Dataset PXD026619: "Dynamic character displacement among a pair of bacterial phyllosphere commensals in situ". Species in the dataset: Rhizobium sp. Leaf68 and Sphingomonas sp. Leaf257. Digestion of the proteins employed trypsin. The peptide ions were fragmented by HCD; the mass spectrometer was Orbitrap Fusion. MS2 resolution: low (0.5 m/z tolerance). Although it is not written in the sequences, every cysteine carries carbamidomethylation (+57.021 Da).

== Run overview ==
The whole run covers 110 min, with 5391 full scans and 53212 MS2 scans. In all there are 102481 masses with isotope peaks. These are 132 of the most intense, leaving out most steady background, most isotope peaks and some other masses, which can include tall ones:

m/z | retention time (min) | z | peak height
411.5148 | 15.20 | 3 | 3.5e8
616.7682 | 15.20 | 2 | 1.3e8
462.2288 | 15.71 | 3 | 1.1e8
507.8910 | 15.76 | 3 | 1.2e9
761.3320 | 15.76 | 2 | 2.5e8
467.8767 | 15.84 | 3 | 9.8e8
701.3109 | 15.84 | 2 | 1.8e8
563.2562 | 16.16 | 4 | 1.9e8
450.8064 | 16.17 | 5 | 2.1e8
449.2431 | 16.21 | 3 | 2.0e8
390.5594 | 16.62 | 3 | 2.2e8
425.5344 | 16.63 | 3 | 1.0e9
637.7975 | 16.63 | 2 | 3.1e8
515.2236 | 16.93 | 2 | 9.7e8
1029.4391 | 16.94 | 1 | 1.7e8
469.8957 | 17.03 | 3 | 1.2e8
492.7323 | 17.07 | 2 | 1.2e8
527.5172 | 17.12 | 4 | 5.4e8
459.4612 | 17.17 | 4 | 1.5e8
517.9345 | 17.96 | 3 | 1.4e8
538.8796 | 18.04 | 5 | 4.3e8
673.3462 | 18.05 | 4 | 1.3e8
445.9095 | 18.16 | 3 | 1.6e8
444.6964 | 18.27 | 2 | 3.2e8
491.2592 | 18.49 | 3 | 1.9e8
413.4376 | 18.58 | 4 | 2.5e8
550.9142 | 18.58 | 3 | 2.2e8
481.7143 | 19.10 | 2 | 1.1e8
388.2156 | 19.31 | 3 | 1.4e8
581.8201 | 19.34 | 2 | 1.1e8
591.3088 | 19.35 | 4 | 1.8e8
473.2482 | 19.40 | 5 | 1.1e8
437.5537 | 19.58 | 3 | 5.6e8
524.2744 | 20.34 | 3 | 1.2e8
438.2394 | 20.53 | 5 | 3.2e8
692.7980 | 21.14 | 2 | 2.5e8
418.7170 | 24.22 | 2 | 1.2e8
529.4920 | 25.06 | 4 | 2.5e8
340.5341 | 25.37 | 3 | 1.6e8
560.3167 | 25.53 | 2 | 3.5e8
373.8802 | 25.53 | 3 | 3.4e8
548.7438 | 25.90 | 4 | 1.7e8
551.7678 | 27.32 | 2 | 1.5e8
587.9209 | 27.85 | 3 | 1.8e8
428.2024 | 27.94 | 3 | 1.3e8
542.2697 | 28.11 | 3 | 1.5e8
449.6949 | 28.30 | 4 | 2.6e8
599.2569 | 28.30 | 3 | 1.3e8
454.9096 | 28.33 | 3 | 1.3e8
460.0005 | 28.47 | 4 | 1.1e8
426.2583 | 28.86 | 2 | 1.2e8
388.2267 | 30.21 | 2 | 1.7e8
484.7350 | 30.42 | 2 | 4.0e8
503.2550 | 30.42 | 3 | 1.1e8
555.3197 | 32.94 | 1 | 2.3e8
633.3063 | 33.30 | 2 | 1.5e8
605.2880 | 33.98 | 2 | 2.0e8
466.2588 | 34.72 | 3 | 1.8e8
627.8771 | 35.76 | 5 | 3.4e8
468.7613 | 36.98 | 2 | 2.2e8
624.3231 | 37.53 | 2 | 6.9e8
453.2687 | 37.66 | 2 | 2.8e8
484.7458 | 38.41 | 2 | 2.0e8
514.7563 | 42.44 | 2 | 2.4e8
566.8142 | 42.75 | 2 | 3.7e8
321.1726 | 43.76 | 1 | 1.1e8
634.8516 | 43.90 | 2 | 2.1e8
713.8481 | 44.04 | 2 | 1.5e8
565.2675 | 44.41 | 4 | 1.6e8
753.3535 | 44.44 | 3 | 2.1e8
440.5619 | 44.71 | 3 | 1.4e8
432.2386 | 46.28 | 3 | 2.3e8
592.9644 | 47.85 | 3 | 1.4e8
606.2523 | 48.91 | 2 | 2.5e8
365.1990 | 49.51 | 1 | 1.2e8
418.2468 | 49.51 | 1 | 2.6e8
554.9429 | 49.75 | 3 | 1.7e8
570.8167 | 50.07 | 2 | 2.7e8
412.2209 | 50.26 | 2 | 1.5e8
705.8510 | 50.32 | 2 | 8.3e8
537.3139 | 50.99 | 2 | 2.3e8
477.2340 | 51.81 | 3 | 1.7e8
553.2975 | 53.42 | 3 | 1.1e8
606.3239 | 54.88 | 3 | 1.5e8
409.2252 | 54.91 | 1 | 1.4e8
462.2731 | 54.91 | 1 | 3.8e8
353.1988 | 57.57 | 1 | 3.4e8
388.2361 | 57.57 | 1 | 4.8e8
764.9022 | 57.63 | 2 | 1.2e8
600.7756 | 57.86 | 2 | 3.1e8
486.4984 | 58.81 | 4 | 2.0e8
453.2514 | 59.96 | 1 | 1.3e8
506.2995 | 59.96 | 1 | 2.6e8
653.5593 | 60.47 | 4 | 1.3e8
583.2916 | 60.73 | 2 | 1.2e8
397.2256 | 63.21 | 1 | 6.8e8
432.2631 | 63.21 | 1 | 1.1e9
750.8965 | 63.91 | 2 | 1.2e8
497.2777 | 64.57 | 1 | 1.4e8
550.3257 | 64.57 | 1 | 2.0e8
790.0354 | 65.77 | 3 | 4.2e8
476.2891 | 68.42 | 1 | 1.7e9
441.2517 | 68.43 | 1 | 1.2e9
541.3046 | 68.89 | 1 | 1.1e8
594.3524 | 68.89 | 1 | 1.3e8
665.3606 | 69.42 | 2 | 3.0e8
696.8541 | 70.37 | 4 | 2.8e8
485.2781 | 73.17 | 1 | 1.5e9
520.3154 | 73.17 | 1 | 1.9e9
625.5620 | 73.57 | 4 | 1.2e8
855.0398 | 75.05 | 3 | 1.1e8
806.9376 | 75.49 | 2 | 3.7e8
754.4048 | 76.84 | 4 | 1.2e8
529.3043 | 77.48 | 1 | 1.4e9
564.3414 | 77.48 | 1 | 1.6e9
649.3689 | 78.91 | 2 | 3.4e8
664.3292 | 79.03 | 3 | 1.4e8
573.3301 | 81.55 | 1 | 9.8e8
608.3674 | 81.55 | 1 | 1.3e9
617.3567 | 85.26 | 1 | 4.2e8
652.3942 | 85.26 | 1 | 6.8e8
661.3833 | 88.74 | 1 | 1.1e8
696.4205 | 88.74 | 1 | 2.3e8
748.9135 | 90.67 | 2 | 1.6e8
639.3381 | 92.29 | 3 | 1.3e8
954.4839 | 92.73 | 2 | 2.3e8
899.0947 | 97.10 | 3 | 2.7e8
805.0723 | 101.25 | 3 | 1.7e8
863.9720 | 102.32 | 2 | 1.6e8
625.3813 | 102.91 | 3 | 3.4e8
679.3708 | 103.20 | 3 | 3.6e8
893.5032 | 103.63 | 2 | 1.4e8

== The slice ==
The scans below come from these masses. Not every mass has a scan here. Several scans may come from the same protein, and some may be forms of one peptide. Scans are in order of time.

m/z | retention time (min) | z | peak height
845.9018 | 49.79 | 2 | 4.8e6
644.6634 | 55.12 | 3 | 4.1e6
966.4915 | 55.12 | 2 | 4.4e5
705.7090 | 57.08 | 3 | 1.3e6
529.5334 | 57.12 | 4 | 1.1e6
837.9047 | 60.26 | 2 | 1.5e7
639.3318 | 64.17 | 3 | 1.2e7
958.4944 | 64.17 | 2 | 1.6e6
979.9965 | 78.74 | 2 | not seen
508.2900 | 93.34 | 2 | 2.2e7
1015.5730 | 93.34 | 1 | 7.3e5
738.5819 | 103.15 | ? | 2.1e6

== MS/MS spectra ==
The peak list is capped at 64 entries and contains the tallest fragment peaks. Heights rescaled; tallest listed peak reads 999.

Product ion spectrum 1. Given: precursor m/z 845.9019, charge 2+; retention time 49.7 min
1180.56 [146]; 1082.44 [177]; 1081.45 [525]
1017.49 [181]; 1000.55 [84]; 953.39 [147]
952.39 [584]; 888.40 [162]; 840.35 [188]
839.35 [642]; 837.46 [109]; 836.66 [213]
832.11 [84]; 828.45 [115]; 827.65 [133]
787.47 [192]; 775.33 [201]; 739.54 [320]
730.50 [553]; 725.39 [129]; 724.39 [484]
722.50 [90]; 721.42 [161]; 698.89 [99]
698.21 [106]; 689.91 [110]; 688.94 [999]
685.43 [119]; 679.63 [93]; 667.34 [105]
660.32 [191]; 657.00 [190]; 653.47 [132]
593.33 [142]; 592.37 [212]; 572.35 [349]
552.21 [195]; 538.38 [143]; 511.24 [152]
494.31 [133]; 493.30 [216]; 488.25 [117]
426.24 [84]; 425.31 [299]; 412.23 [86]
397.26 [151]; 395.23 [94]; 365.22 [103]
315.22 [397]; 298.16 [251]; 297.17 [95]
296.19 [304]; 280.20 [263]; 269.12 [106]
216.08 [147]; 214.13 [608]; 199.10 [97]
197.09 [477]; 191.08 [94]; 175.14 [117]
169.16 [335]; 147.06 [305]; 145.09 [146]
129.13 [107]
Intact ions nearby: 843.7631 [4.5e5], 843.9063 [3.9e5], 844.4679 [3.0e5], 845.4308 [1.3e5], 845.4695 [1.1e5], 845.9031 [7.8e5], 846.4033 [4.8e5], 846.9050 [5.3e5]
Match: VNTPVVEIDGDEM(+15.99)TR - 0.99
Protein: Isocitrate dehydrogenase [NADP] (HKX05_13405, A0A147J017, Sphingomonas sanguinis)
Identified fragments:
* 175.14 = y1
* 197.09 = b2-NH3
* 214.13 = b2
* 298.16 = b3-NH3
* 315.22 = b3
* 395.23 = b4-NH3
* 412.23 = b4
* 493.30 = b5-H2O
* 511.24 = b5
* 552.21 = y4
* 592.37 = b6-H2O
* 667.34 = y5
* 688.94 = y12^2
* 721.42 = b7-H2O
* 722.50 = b7-H2O isotope
* 724.39 = y6
* 725.39 = y6 isotope
* 739.54 = y13^2 or b7
* 839.35 = y7
* 840.35 = y7 isotope
* 952.39 = y8
* 953.39 = y8 isotope
* 1081.45 = y9
* 1082.44 = y9 isotope
* 1180.56 = y10

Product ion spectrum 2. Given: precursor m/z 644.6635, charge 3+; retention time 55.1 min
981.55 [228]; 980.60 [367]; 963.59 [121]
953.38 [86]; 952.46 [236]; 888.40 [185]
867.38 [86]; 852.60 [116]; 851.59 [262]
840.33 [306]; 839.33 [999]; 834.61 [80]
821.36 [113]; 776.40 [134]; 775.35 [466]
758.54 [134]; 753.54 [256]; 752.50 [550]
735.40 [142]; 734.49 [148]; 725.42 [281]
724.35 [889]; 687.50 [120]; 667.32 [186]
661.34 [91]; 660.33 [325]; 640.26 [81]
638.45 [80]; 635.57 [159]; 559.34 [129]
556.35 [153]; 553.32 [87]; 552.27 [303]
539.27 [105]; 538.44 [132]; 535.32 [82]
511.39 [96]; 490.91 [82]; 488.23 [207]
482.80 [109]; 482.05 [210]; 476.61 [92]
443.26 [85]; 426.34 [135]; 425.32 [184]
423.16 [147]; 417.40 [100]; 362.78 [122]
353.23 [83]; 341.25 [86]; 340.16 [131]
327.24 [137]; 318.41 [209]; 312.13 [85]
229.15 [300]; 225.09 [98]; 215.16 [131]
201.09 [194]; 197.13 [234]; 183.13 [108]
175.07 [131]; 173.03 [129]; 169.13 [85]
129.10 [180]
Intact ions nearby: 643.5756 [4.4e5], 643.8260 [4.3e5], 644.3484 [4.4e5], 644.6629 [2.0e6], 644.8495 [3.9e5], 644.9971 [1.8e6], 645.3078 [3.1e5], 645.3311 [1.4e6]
Relative to scan 1, the neutral mass is about 241.18 Da heavier. The peaks in common include that scan's y1, y4, y5, y6, y7 and y8. Moved by the same mass: scan 1's b3 to 556.35 (b5 here), b5 to 752.50 (b7 here).
Match: IKVNTPVVEIDGDEM(+15.99)TR - 0.99
Protein: Isocitrate dehydrogenase [NADP] (HKX05_13405, A0A147J017, Sphingomonas sanguinis)
Identified fragments:
* 175.07 = y1
* 327.24 = b6^2
* 362.78 = y6^2
* 423.16 = y3
* 490.91 = b9^2
* 538.44 = b10-H2O^2 or b5-H2O
* 552.27 = y4
* 553.32 = y4 isotope
* 556.35 = b5
* 640.26 = y11^2
* 667.32 = y5
* 724.35 = y6
* 725.42 = y6 isotope
* 734.49 = b7-H2O
* 752.50 = b7
* 753.54 = b7 isotope
* 821.36 = y7-H2O
* 834.61 = b8-NH3
* 839.33 = y7
* 840.33 = y7 isotope
* 851.59 = b8
* 852.60 = b8 isotope
* 952.46 = y8
* 953.38 = y8 isotope
* 980.60 = b9
* 981.55 = b9 isotope

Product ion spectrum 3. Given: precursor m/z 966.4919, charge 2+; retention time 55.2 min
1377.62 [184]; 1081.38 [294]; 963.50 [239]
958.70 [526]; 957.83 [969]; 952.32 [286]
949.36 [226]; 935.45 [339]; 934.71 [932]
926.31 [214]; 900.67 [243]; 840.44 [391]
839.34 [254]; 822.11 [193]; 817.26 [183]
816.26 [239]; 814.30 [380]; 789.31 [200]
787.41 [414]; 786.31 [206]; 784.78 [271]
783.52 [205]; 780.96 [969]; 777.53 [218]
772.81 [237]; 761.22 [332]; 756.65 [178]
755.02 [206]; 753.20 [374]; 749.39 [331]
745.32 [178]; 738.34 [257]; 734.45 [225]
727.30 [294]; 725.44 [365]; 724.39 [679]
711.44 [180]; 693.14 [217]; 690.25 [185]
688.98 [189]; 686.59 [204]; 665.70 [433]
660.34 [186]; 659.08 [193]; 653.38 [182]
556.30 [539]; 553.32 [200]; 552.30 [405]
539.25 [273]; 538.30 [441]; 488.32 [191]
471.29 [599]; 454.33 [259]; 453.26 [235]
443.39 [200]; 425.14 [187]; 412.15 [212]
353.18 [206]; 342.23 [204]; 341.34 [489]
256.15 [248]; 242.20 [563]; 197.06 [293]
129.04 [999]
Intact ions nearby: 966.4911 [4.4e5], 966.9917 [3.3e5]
Same neutral mass as scan 2, in a different charge state and at about the same time. Shared peaks include that scan's b5, y4, y6, y7 and y8.
Match: IKVNTPVVEIDGDEM(+15.99)TR - 0.99
Protein: Isocitrate dehydrogenase [NADP] (HKX05_13405, A0A147J017, Sphingomonas sanguinis)
Identified fragments:
* 242.20 = b2
* 341.34 = b3
* 538.30 = b5-H2O
* 552.30 = y4
* 553.32 = y4 isotope
* 556.30 = b5
* 653.38 = b6
* 688.98 = y12^2
* 724.39 = y6
* 725.44 = y6 isotope
* 734.45 = b7-H2O
* 839.34 = y7
* 952.32 = y8
* 957.83 = parent-H2O^2
* 963.50 = b9-NH3
* 1081.38 = y9

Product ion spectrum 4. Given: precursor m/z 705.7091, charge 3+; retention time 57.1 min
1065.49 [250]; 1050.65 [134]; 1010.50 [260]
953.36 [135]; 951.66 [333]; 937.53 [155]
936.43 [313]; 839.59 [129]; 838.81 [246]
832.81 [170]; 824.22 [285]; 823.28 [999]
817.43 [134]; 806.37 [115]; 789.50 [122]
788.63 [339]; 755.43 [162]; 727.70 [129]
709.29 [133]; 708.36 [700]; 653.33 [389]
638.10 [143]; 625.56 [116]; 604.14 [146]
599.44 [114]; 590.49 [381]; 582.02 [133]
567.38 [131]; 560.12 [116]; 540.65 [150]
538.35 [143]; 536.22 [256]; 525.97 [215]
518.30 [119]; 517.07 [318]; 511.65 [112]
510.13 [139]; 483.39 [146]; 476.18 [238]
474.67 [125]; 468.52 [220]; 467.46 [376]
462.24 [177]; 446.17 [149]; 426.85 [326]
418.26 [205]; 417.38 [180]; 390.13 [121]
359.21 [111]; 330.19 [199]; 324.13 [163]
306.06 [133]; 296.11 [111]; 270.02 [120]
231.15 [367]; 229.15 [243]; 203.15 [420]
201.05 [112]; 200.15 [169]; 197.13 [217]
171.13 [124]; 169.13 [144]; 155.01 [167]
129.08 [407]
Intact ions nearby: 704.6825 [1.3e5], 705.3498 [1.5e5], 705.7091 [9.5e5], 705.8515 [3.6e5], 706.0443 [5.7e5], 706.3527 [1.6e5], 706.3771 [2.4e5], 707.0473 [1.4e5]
Match: AKIKVNTPVVEIDGDEMTR - 0.99
Protein: Isocitrate dehydrogenase [NADP] (HKX05_13405, A0A147J017, Sphingomonas sanguinis)
Identified fragments:
* 200.15 = b2
* 426.85 = b8^2
* 467.46 = b9-H2O^2
* 517.07 = b10-H2O^2
* 525.97 = b10^2
* 536.22 = y4
* 590.49 = b11^2
* 638.10 = b12-H2O^2
* 708.36 = y6
* 709.29 = y6 isotope
* 755.43 = b7
* 788.63 = y14^2
* 806.37 = y7-NH3
* 823.28 = y7
* 824.22 = y7 isotope
* 936.43 = y8
* 937.53 = y8 isotope
* 951.66 = b9
* 1050.65 = b10
* 1065.49 = y9

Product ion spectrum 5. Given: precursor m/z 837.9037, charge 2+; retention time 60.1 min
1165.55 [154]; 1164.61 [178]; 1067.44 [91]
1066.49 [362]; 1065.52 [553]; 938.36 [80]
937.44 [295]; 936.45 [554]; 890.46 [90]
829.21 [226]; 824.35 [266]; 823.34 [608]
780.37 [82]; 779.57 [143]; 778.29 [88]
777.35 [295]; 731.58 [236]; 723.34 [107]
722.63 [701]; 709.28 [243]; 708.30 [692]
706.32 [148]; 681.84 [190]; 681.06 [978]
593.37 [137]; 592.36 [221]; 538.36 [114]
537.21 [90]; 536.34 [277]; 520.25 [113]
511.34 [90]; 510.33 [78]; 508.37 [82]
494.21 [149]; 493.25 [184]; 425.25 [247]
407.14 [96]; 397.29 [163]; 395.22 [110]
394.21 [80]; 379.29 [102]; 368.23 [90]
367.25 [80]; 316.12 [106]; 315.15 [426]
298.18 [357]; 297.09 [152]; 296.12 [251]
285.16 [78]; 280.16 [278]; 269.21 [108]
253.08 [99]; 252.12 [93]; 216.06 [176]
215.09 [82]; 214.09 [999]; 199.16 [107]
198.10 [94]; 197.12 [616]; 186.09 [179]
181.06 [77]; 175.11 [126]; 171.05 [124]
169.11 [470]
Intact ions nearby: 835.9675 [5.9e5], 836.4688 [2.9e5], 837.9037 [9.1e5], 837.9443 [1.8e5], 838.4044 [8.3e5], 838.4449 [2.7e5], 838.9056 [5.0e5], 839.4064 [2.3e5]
Relative to scan 1, this peptide measures about 16.00 Da lighter. Shared peaks include that scan's b2, b3, b5 and y1. Moved by the same mass: that scan's y4 to 536.34, y6 to 708.30, y7 to 823.34, y8 to 936.45, y9 to 1065.52.
Match: VNTPVVEIDGDEMTR - 0.99
Protein: Isocitrate dehydrogenase [NADP] (HKX05_13405, A0A147J017, Sphingomonas sanguinis)
Identified fragments:
* 175.11 = y1
* 186.09 = a2
* 197.12 = b2-NH3
* 214.09 = b2
* 298.18 = b3-NH3
* 315.15 = b3
* 394.21 = b4-H2O
* 395.22 = b4-NH3
* 407.14 = y3
* 493.25 = b5-H2O
* 511.34 = b5
* 536.34 = y4
* 537.21 = y4 isotope
* 592.36 = b6-H2O
* 681.06 = y12^2
* 708.30 = y6
* 709.28 = y6 isotope
* 731.58 = y13^2
* 823.34 = y7
* 824.35 = y7 isotope
* 829.21 = parent-H2O^2
* 936.45 = y8
* 937.44 = y8 isotope
* 1065.52 = y9
* 1066.49 = y9 isotope
* 1164.61 = y10
* 1165.55 = y10 isotope

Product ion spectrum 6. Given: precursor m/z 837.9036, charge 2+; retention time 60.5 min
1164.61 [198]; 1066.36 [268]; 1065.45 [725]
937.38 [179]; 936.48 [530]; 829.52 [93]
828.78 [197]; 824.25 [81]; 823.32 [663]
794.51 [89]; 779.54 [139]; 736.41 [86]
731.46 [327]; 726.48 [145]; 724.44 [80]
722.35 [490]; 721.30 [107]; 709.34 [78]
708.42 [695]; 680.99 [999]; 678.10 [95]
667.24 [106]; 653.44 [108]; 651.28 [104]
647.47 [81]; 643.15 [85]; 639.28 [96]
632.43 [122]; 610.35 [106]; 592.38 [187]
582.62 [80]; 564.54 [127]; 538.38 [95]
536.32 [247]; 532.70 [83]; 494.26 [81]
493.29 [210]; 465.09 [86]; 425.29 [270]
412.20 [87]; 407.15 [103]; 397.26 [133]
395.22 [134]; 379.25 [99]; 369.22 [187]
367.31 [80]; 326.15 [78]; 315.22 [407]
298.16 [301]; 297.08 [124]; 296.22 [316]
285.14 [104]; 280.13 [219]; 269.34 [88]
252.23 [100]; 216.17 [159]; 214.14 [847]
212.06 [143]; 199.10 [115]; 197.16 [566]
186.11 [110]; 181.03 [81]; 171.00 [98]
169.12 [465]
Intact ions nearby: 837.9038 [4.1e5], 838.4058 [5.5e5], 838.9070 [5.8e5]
Same precursor as scan 5 and at about the same time. The peaks in common include that scan's y4, y6, y7, y8, y9, y10, y12^2 and y13^2.
Match: VNTPVVEIDGDEMTR - 0.99
Protein: Isocitrate dehydrogenase [NADP] (HKX05_13405, A0A147J017, Sphingomonas sanguinis)
Identified fragments:
* 186.11 = a2
* 197.16 = b2-NH3
* 214.14 = b2
* 298.16 = b3-NH3
* 315.22 = b3
* 395.22 = b4-NH3
* 407.15 = y3
* 412.20 = b4 or y7^2
* 493.29 = b5-H2O
* 536.32 = y4
* 592.38 = b6-H2O
* 610.35 = b6
* 632.43 = y11^2
* 651.28 = y5
* 680.99 = y12^2
* 708.42 = y6
* 709.34 = y6 isotope
* 731.46 = y13^2
* 823.32 = y7
* 824.25 = y7 isotope
* 936.48 = y8
* 937.38 = y8 isotope
* 1065.45 = y9
* 1066.36 = y9 isotope
* 1164.61 = y10

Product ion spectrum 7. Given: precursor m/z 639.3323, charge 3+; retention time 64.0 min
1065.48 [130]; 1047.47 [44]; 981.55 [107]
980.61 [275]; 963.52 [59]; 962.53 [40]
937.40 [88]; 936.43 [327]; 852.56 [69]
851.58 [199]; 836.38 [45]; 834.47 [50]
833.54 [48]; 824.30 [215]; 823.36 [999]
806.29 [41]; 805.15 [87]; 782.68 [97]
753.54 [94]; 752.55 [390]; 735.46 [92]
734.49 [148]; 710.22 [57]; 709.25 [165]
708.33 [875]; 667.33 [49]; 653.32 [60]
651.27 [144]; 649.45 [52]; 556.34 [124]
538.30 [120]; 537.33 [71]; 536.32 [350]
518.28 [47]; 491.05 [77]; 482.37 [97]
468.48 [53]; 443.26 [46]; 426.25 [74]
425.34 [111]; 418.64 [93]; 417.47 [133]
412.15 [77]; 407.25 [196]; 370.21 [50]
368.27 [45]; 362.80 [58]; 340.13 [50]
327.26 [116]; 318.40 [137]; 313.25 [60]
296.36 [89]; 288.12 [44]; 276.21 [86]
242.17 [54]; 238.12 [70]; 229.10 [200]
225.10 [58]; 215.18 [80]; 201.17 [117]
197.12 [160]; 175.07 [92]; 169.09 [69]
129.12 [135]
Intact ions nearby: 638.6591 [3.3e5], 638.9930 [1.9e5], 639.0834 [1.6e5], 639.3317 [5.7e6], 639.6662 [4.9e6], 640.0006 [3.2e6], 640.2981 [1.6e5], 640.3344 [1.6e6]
Compared with scan 2, the neutral mass is about 15.99 Da lighter. The peaks in common include that scan's b5, b6^2, b7, b8, b9, b9^2 and y1. Shifted by that mass: scan 2's y3 to 407.25, y4 to 536.32, y5 to 651.27, y6 to 708.33, y7 to 823.36.
Match: IKVNTPVVEIDGDEMTR - 0.99
Protein: Isocitrate dehydrogenase [NADP] (HKX05_13405, A0A147J017, Sphingomonas sanguinis)
Identified fragments:
* 175.07 = y1
* 225.10 = b2-NH3
* 242.17 = b2
* 276.21 = y2
* 313.25 = a3
* 327.26 = b6^2
* 407.25 = y3
* 412.15 = y7^2
* 417.47 = b8-H2O^2
* 491.05 = b9^2
* 518.28 = y4-H2O
* 536.32 = y4
* 537.33 = y4 isotope
* 538.30 = b5-H2O or b10-H2O^2
* 556.34 = b5
* 651.27 = y5
* 653.32 = b6
* 708.33 = y6
* 709.25 = y6 isotope
* 734.49 = b7-H2O
* 752.55 = b7
* 753.54 = b7 isotope
* 823.36 = y7
* 824.30 = y7 isotope
* 833.54 = b8-H2O
* 851.58 = b8
* 852.56 = b8 isotope
* 936.43 = y8
* 937.40 = y8 isotope
* 980.61 = b9
* 981.55 = b9 isotope
* 1047.47 = y9-H2O
* 1065.48 = y9

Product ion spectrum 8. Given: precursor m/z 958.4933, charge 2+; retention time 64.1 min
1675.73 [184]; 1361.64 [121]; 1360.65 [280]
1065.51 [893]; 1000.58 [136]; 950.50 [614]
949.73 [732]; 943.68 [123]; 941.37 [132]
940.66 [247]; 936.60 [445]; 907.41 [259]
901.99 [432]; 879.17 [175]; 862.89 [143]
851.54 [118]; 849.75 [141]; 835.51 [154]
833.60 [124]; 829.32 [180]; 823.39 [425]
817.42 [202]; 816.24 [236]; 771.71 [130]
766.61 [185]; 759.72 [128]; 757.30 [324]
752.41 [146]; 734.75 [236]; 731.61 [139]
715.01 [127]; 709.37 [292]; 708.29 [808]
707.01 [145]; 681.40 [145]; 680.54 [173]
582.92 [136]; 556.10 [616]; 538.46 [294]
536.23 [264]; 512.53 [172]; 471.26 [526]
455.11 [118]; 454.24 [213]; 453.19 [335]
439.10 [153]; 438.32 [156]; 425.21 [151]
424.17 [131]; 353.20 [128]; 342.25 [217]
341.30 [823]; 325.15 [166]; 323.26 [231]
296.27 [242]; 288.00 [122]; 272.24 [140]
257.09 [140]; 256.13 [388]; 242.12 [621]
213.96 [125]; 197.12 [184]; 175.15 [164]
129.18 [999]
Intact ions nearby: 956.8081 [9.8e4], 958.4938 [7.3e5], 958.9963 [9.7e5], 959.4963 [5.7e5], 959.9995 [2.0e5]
The same neutral mass as scan 7, in a different charge state and at about the same time. The peaks in common include that scan's b7, b8, y1, y4, y6, y7, y8 and y9.
Match: IKVNTPVVEIDGDEMTR - 0.99
Protein: Isocitrate dehydrogenase [NADP] (HKX05_13405, A0A147J017, Sphingomonas sanguinis)
Identified fragments:
* 175.15 = y1
* 242.12 = b2
* 323.26 = b3-H2O
* 341.30 = b3
* 438.32 = b4-NH3
* 536.23 = y4
* 538.46 = b5-H2O or b10-H2O^2
* 582.92 = y10^2
* 708.29 = y6
* 709.37 = y6 isotope
* 731.61 = y13^2
* 752.41 = b7
* 823.39 = y7
* 833.60 = b8-H2O
* 851.54 = b8
* 901.99 = y16^2
* 936.60 = y8
* 949.73 = parent-H2O^2
* 1065.51 = y9
* 1360.65 = y12
* 1361.64 = y12 isotope

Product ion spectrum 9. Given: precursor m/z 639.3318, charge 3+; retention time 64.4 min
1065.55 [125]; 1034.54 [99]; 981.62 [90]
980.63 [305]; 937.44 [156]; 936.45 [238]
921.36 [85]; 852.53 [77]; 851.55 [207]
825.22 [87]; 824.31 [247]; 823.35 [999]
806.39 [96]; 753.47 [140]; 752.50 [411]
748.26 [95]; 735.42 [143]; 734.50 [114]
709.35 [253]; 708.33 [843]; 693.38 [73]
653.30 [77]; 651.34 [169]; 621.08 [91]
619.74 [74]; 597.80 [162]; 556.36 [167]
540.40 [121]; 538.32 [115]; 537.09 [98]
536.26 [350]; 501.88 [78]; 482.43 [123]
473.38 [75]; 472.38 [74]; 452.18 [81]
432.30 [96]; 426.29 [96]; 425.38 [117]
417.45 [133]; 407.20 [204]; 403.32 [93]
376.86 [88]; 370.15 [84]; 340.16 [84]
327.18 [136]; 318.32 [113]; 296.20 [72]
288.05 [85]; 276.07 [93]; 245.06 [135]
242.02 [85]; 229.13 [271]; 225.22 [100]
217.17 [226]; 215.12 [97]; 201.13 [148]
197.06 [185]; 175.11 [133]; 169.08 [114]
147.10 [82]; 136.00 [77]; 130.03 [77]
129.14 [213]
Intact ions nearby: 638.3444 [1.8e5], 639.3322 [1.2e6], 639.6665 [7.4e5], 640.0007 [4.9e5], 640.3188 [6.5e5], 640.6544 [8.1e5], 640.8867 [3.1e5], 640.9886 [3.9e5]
The same precursor as scan 7 and at about the same time. Recurring here: that scan's y2, y3, y4, y5, y6, y7, y8 and y9.
Match: IKVNTPVVEIDGDEMTR - 0.99
Protein: Isocitrate dehydrogenase [NADP] (HKX05_13405, A0A147J017, Sphingomonas sanguinis)
Identified fragments:
* 175.11 = y1
* 225.22 = b2-NH3
* 276.07 = y2
* 327.18 = b6^2
* 376.86 = b7^2
* 407.20 = y3
* 417.45 = b8-H2O^2
* 536.26 = y4
* 537.09 = y4 isotope
* 538.32 = b5-H2O or b10-H2O^2
* 556.36 = b5
* 651.34 = y5
* 653.30 = b6
* 708.33 = y6
* 709.35 = y6 isotope
* 734.50 = b7-H2O
* 735.42 = b7-NH3
* 752.50 = b7
* 753.47 = b7 isotope
* 823.35 = y7
* 824.31 = y7 isotope
* 851.55 = b8
* 852.53 = b8 isotope
* 936.45 = y8
* 937.44 = y8 isotope
* 980.63 = b9
* 981.62 = b9 isotope
* 1065.55 = y9

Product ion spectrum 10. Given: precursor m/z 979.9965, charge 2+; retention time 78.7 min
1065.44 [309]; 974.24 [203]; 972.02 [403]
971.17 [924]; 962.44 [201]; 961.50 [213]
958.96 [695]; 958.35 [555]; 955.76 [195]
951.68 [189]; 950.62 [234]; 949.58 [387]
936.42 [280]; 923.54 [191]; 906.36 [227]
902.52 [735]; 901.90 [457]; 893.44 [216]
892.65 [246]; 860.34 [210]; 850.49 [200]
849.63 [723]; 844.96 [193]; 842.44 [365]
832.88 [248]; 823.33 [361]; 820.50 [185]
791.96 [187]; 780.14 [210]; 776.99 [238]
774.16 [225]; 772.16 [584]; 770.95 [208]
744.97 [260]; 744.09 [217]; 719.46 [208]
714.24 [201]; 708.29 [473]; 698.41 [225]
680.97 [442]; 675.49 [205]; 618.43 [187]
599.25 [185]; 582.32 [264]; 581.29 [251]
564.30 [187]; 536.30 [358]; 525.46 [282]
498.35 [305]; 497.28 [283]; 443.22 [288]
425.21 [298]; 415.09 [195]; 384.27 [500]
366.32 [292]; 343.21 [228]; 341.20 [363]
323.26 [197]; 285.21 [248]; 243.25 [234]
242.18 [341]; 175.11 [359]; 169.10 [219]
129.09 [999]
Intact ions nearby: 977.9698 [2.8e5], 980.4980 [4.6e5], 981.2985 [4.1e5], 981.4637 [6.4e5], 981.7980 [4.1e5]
Relative to scan 7, this peptide measures about 43.00 Da heavier. Shared peaks include scan 7's y1, y4, y6, y7, y8 and y9. Shifted by that mass: scan 7's b2 to 285.21, b5 to 599.25.
Match: (+43.01)-IKVNTPVVEIDGDEMTR - 0.55
Protein: Isocitrate dehydrogenase [NADP] (HKX05_13405, A0A147J017, Sphingomonas sanguinis), if the peptide is right
Identified fragments:
* 129.09 = a1
* 175.11 = y1
* 285.21 = b2
* 366.32 = b3-H2O
* 384.27 = b3
* 498.35 = b4
* 536.30 = y4
* 581.29 = b5-H2O
* 582.32 = b5-NH3
* 599.25 = b5
* 680.97 = y12^2
* 708.29 = y6
* 823.33 = y7
* 842.44 = b15^2
* 901.90 = y16^2
* 936.42 = y8
* 971.17 = parent-H2O^2
* 1065.44 = y9

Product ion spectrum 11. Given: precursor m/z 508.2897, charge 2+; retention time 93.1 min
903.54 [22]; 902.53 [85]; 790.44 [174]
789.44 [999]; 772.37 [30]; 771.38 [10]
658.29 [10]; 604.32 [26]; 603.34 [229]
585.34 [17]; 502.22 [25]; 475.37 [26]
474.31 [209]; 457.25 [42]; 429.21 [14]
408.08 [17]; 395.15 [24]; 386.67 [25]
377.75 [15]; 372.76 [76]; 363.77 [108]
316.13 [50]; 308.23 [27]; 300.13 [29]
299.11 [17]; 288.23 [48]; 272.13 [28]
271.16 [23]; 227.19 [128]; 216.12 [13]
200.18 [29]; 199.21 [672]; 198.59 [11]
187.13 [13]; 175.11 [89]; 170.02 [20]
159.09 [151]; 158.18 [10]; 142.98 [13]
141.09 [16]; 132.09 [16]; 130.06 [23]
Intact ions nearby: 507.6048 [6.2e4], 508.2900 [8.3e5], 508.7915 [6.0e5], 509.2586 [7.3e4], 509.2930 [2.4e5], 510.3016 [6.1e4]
Match: IIWEWIR - 0.99
Protein: Isocitrate dehydrogenase [NADP] (HKX05_13405, A0A147J017, Sphingomonas sanguinis)
Identified fragments:
* 159.09 = W immonium
* 175.11 = y1
* 199.21 = a2
* 227.19 = b2
* 271.16 = y2-NH3
* 288.23 = y2
* 457.25 = y3-NH3
* 474.31 = y3
* 475.37 = y3 isotope
* 585.34 = y4-H2O
* 603.34 = y4
* 604.32 = y4 isotope
* 772.37 = y5-NH3
* 789.44 = y5
* 790.44 = y5 isotope
* 902.53 = y6
* 903.54 = y6 isotope

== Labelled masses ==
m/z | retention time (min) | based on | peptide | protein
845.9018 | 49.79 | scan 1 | VNTPVVEIDGDEM(+15.99)TR | Isocitrate dehydrogenase [NADP] (A0A147J017)
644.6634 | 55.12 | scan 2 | IKVNTPVVEIDGDEM(+15.99)TR | Isocitrate dehydrogenase [NADP] (A0A147J017)
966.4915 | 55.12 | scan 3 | IKVNTPVVEIDGDEM(+15.99)TR | Isocitrate dehydrogenase [NADP] (A0A147J017)
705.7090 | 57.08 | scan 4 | AKIKVNTPVVEIDGDEMTR | Isocitrate dehydrogenase [NADP] (A0A147J017)
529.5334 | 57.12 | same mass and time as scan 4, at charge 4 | AKIKVNTPVVEIDGDEMTR | Isocitrate dehydrogenase [NADP] (A0A147J017)
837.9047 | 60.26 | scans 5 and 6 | VNTPVVEIDGDEMTR | Isocitrate dehydrogenase [NADP] (A0A147J017)
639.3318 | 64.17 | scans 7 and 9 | IKVNTPVVEIDGDEMTR | Isocitrate dehydrogenase [NADP] (A0A147J017)
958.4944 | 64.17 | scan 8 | IKVNTPVVEIDGDEMTR | Isocitrate dehydrogenase [NADP] (A0A147J017)
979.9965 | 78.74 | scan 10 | (+43.01)-IKVNTPVVEIDGDEMTR (uncertain) | Isocitrate dehydrogenase [NADP] (A0A147J017), if the peptide is right
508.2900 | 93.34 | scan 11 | IIWEWIR | Isocitrate dehydrogenase [NADP] (A0A147J017)
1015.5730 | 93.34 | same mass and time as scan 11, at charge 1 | IIWEWIR | Isocitrate dehydrogenase [NADP] (A0A147J017)
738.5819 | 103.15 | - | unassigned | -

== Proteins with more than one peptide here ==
- Scans 1, 2, 3, 4, 5, 6, 7, 8, 9 and 11: 4 peptides of Isocitrate dehydrogenase [NADP] (HKX05_13405, A0A147J017, Sphingomonas sanguinis). These scans cover residues 2-27 of its 406 residues. Scan 10 may belong here too.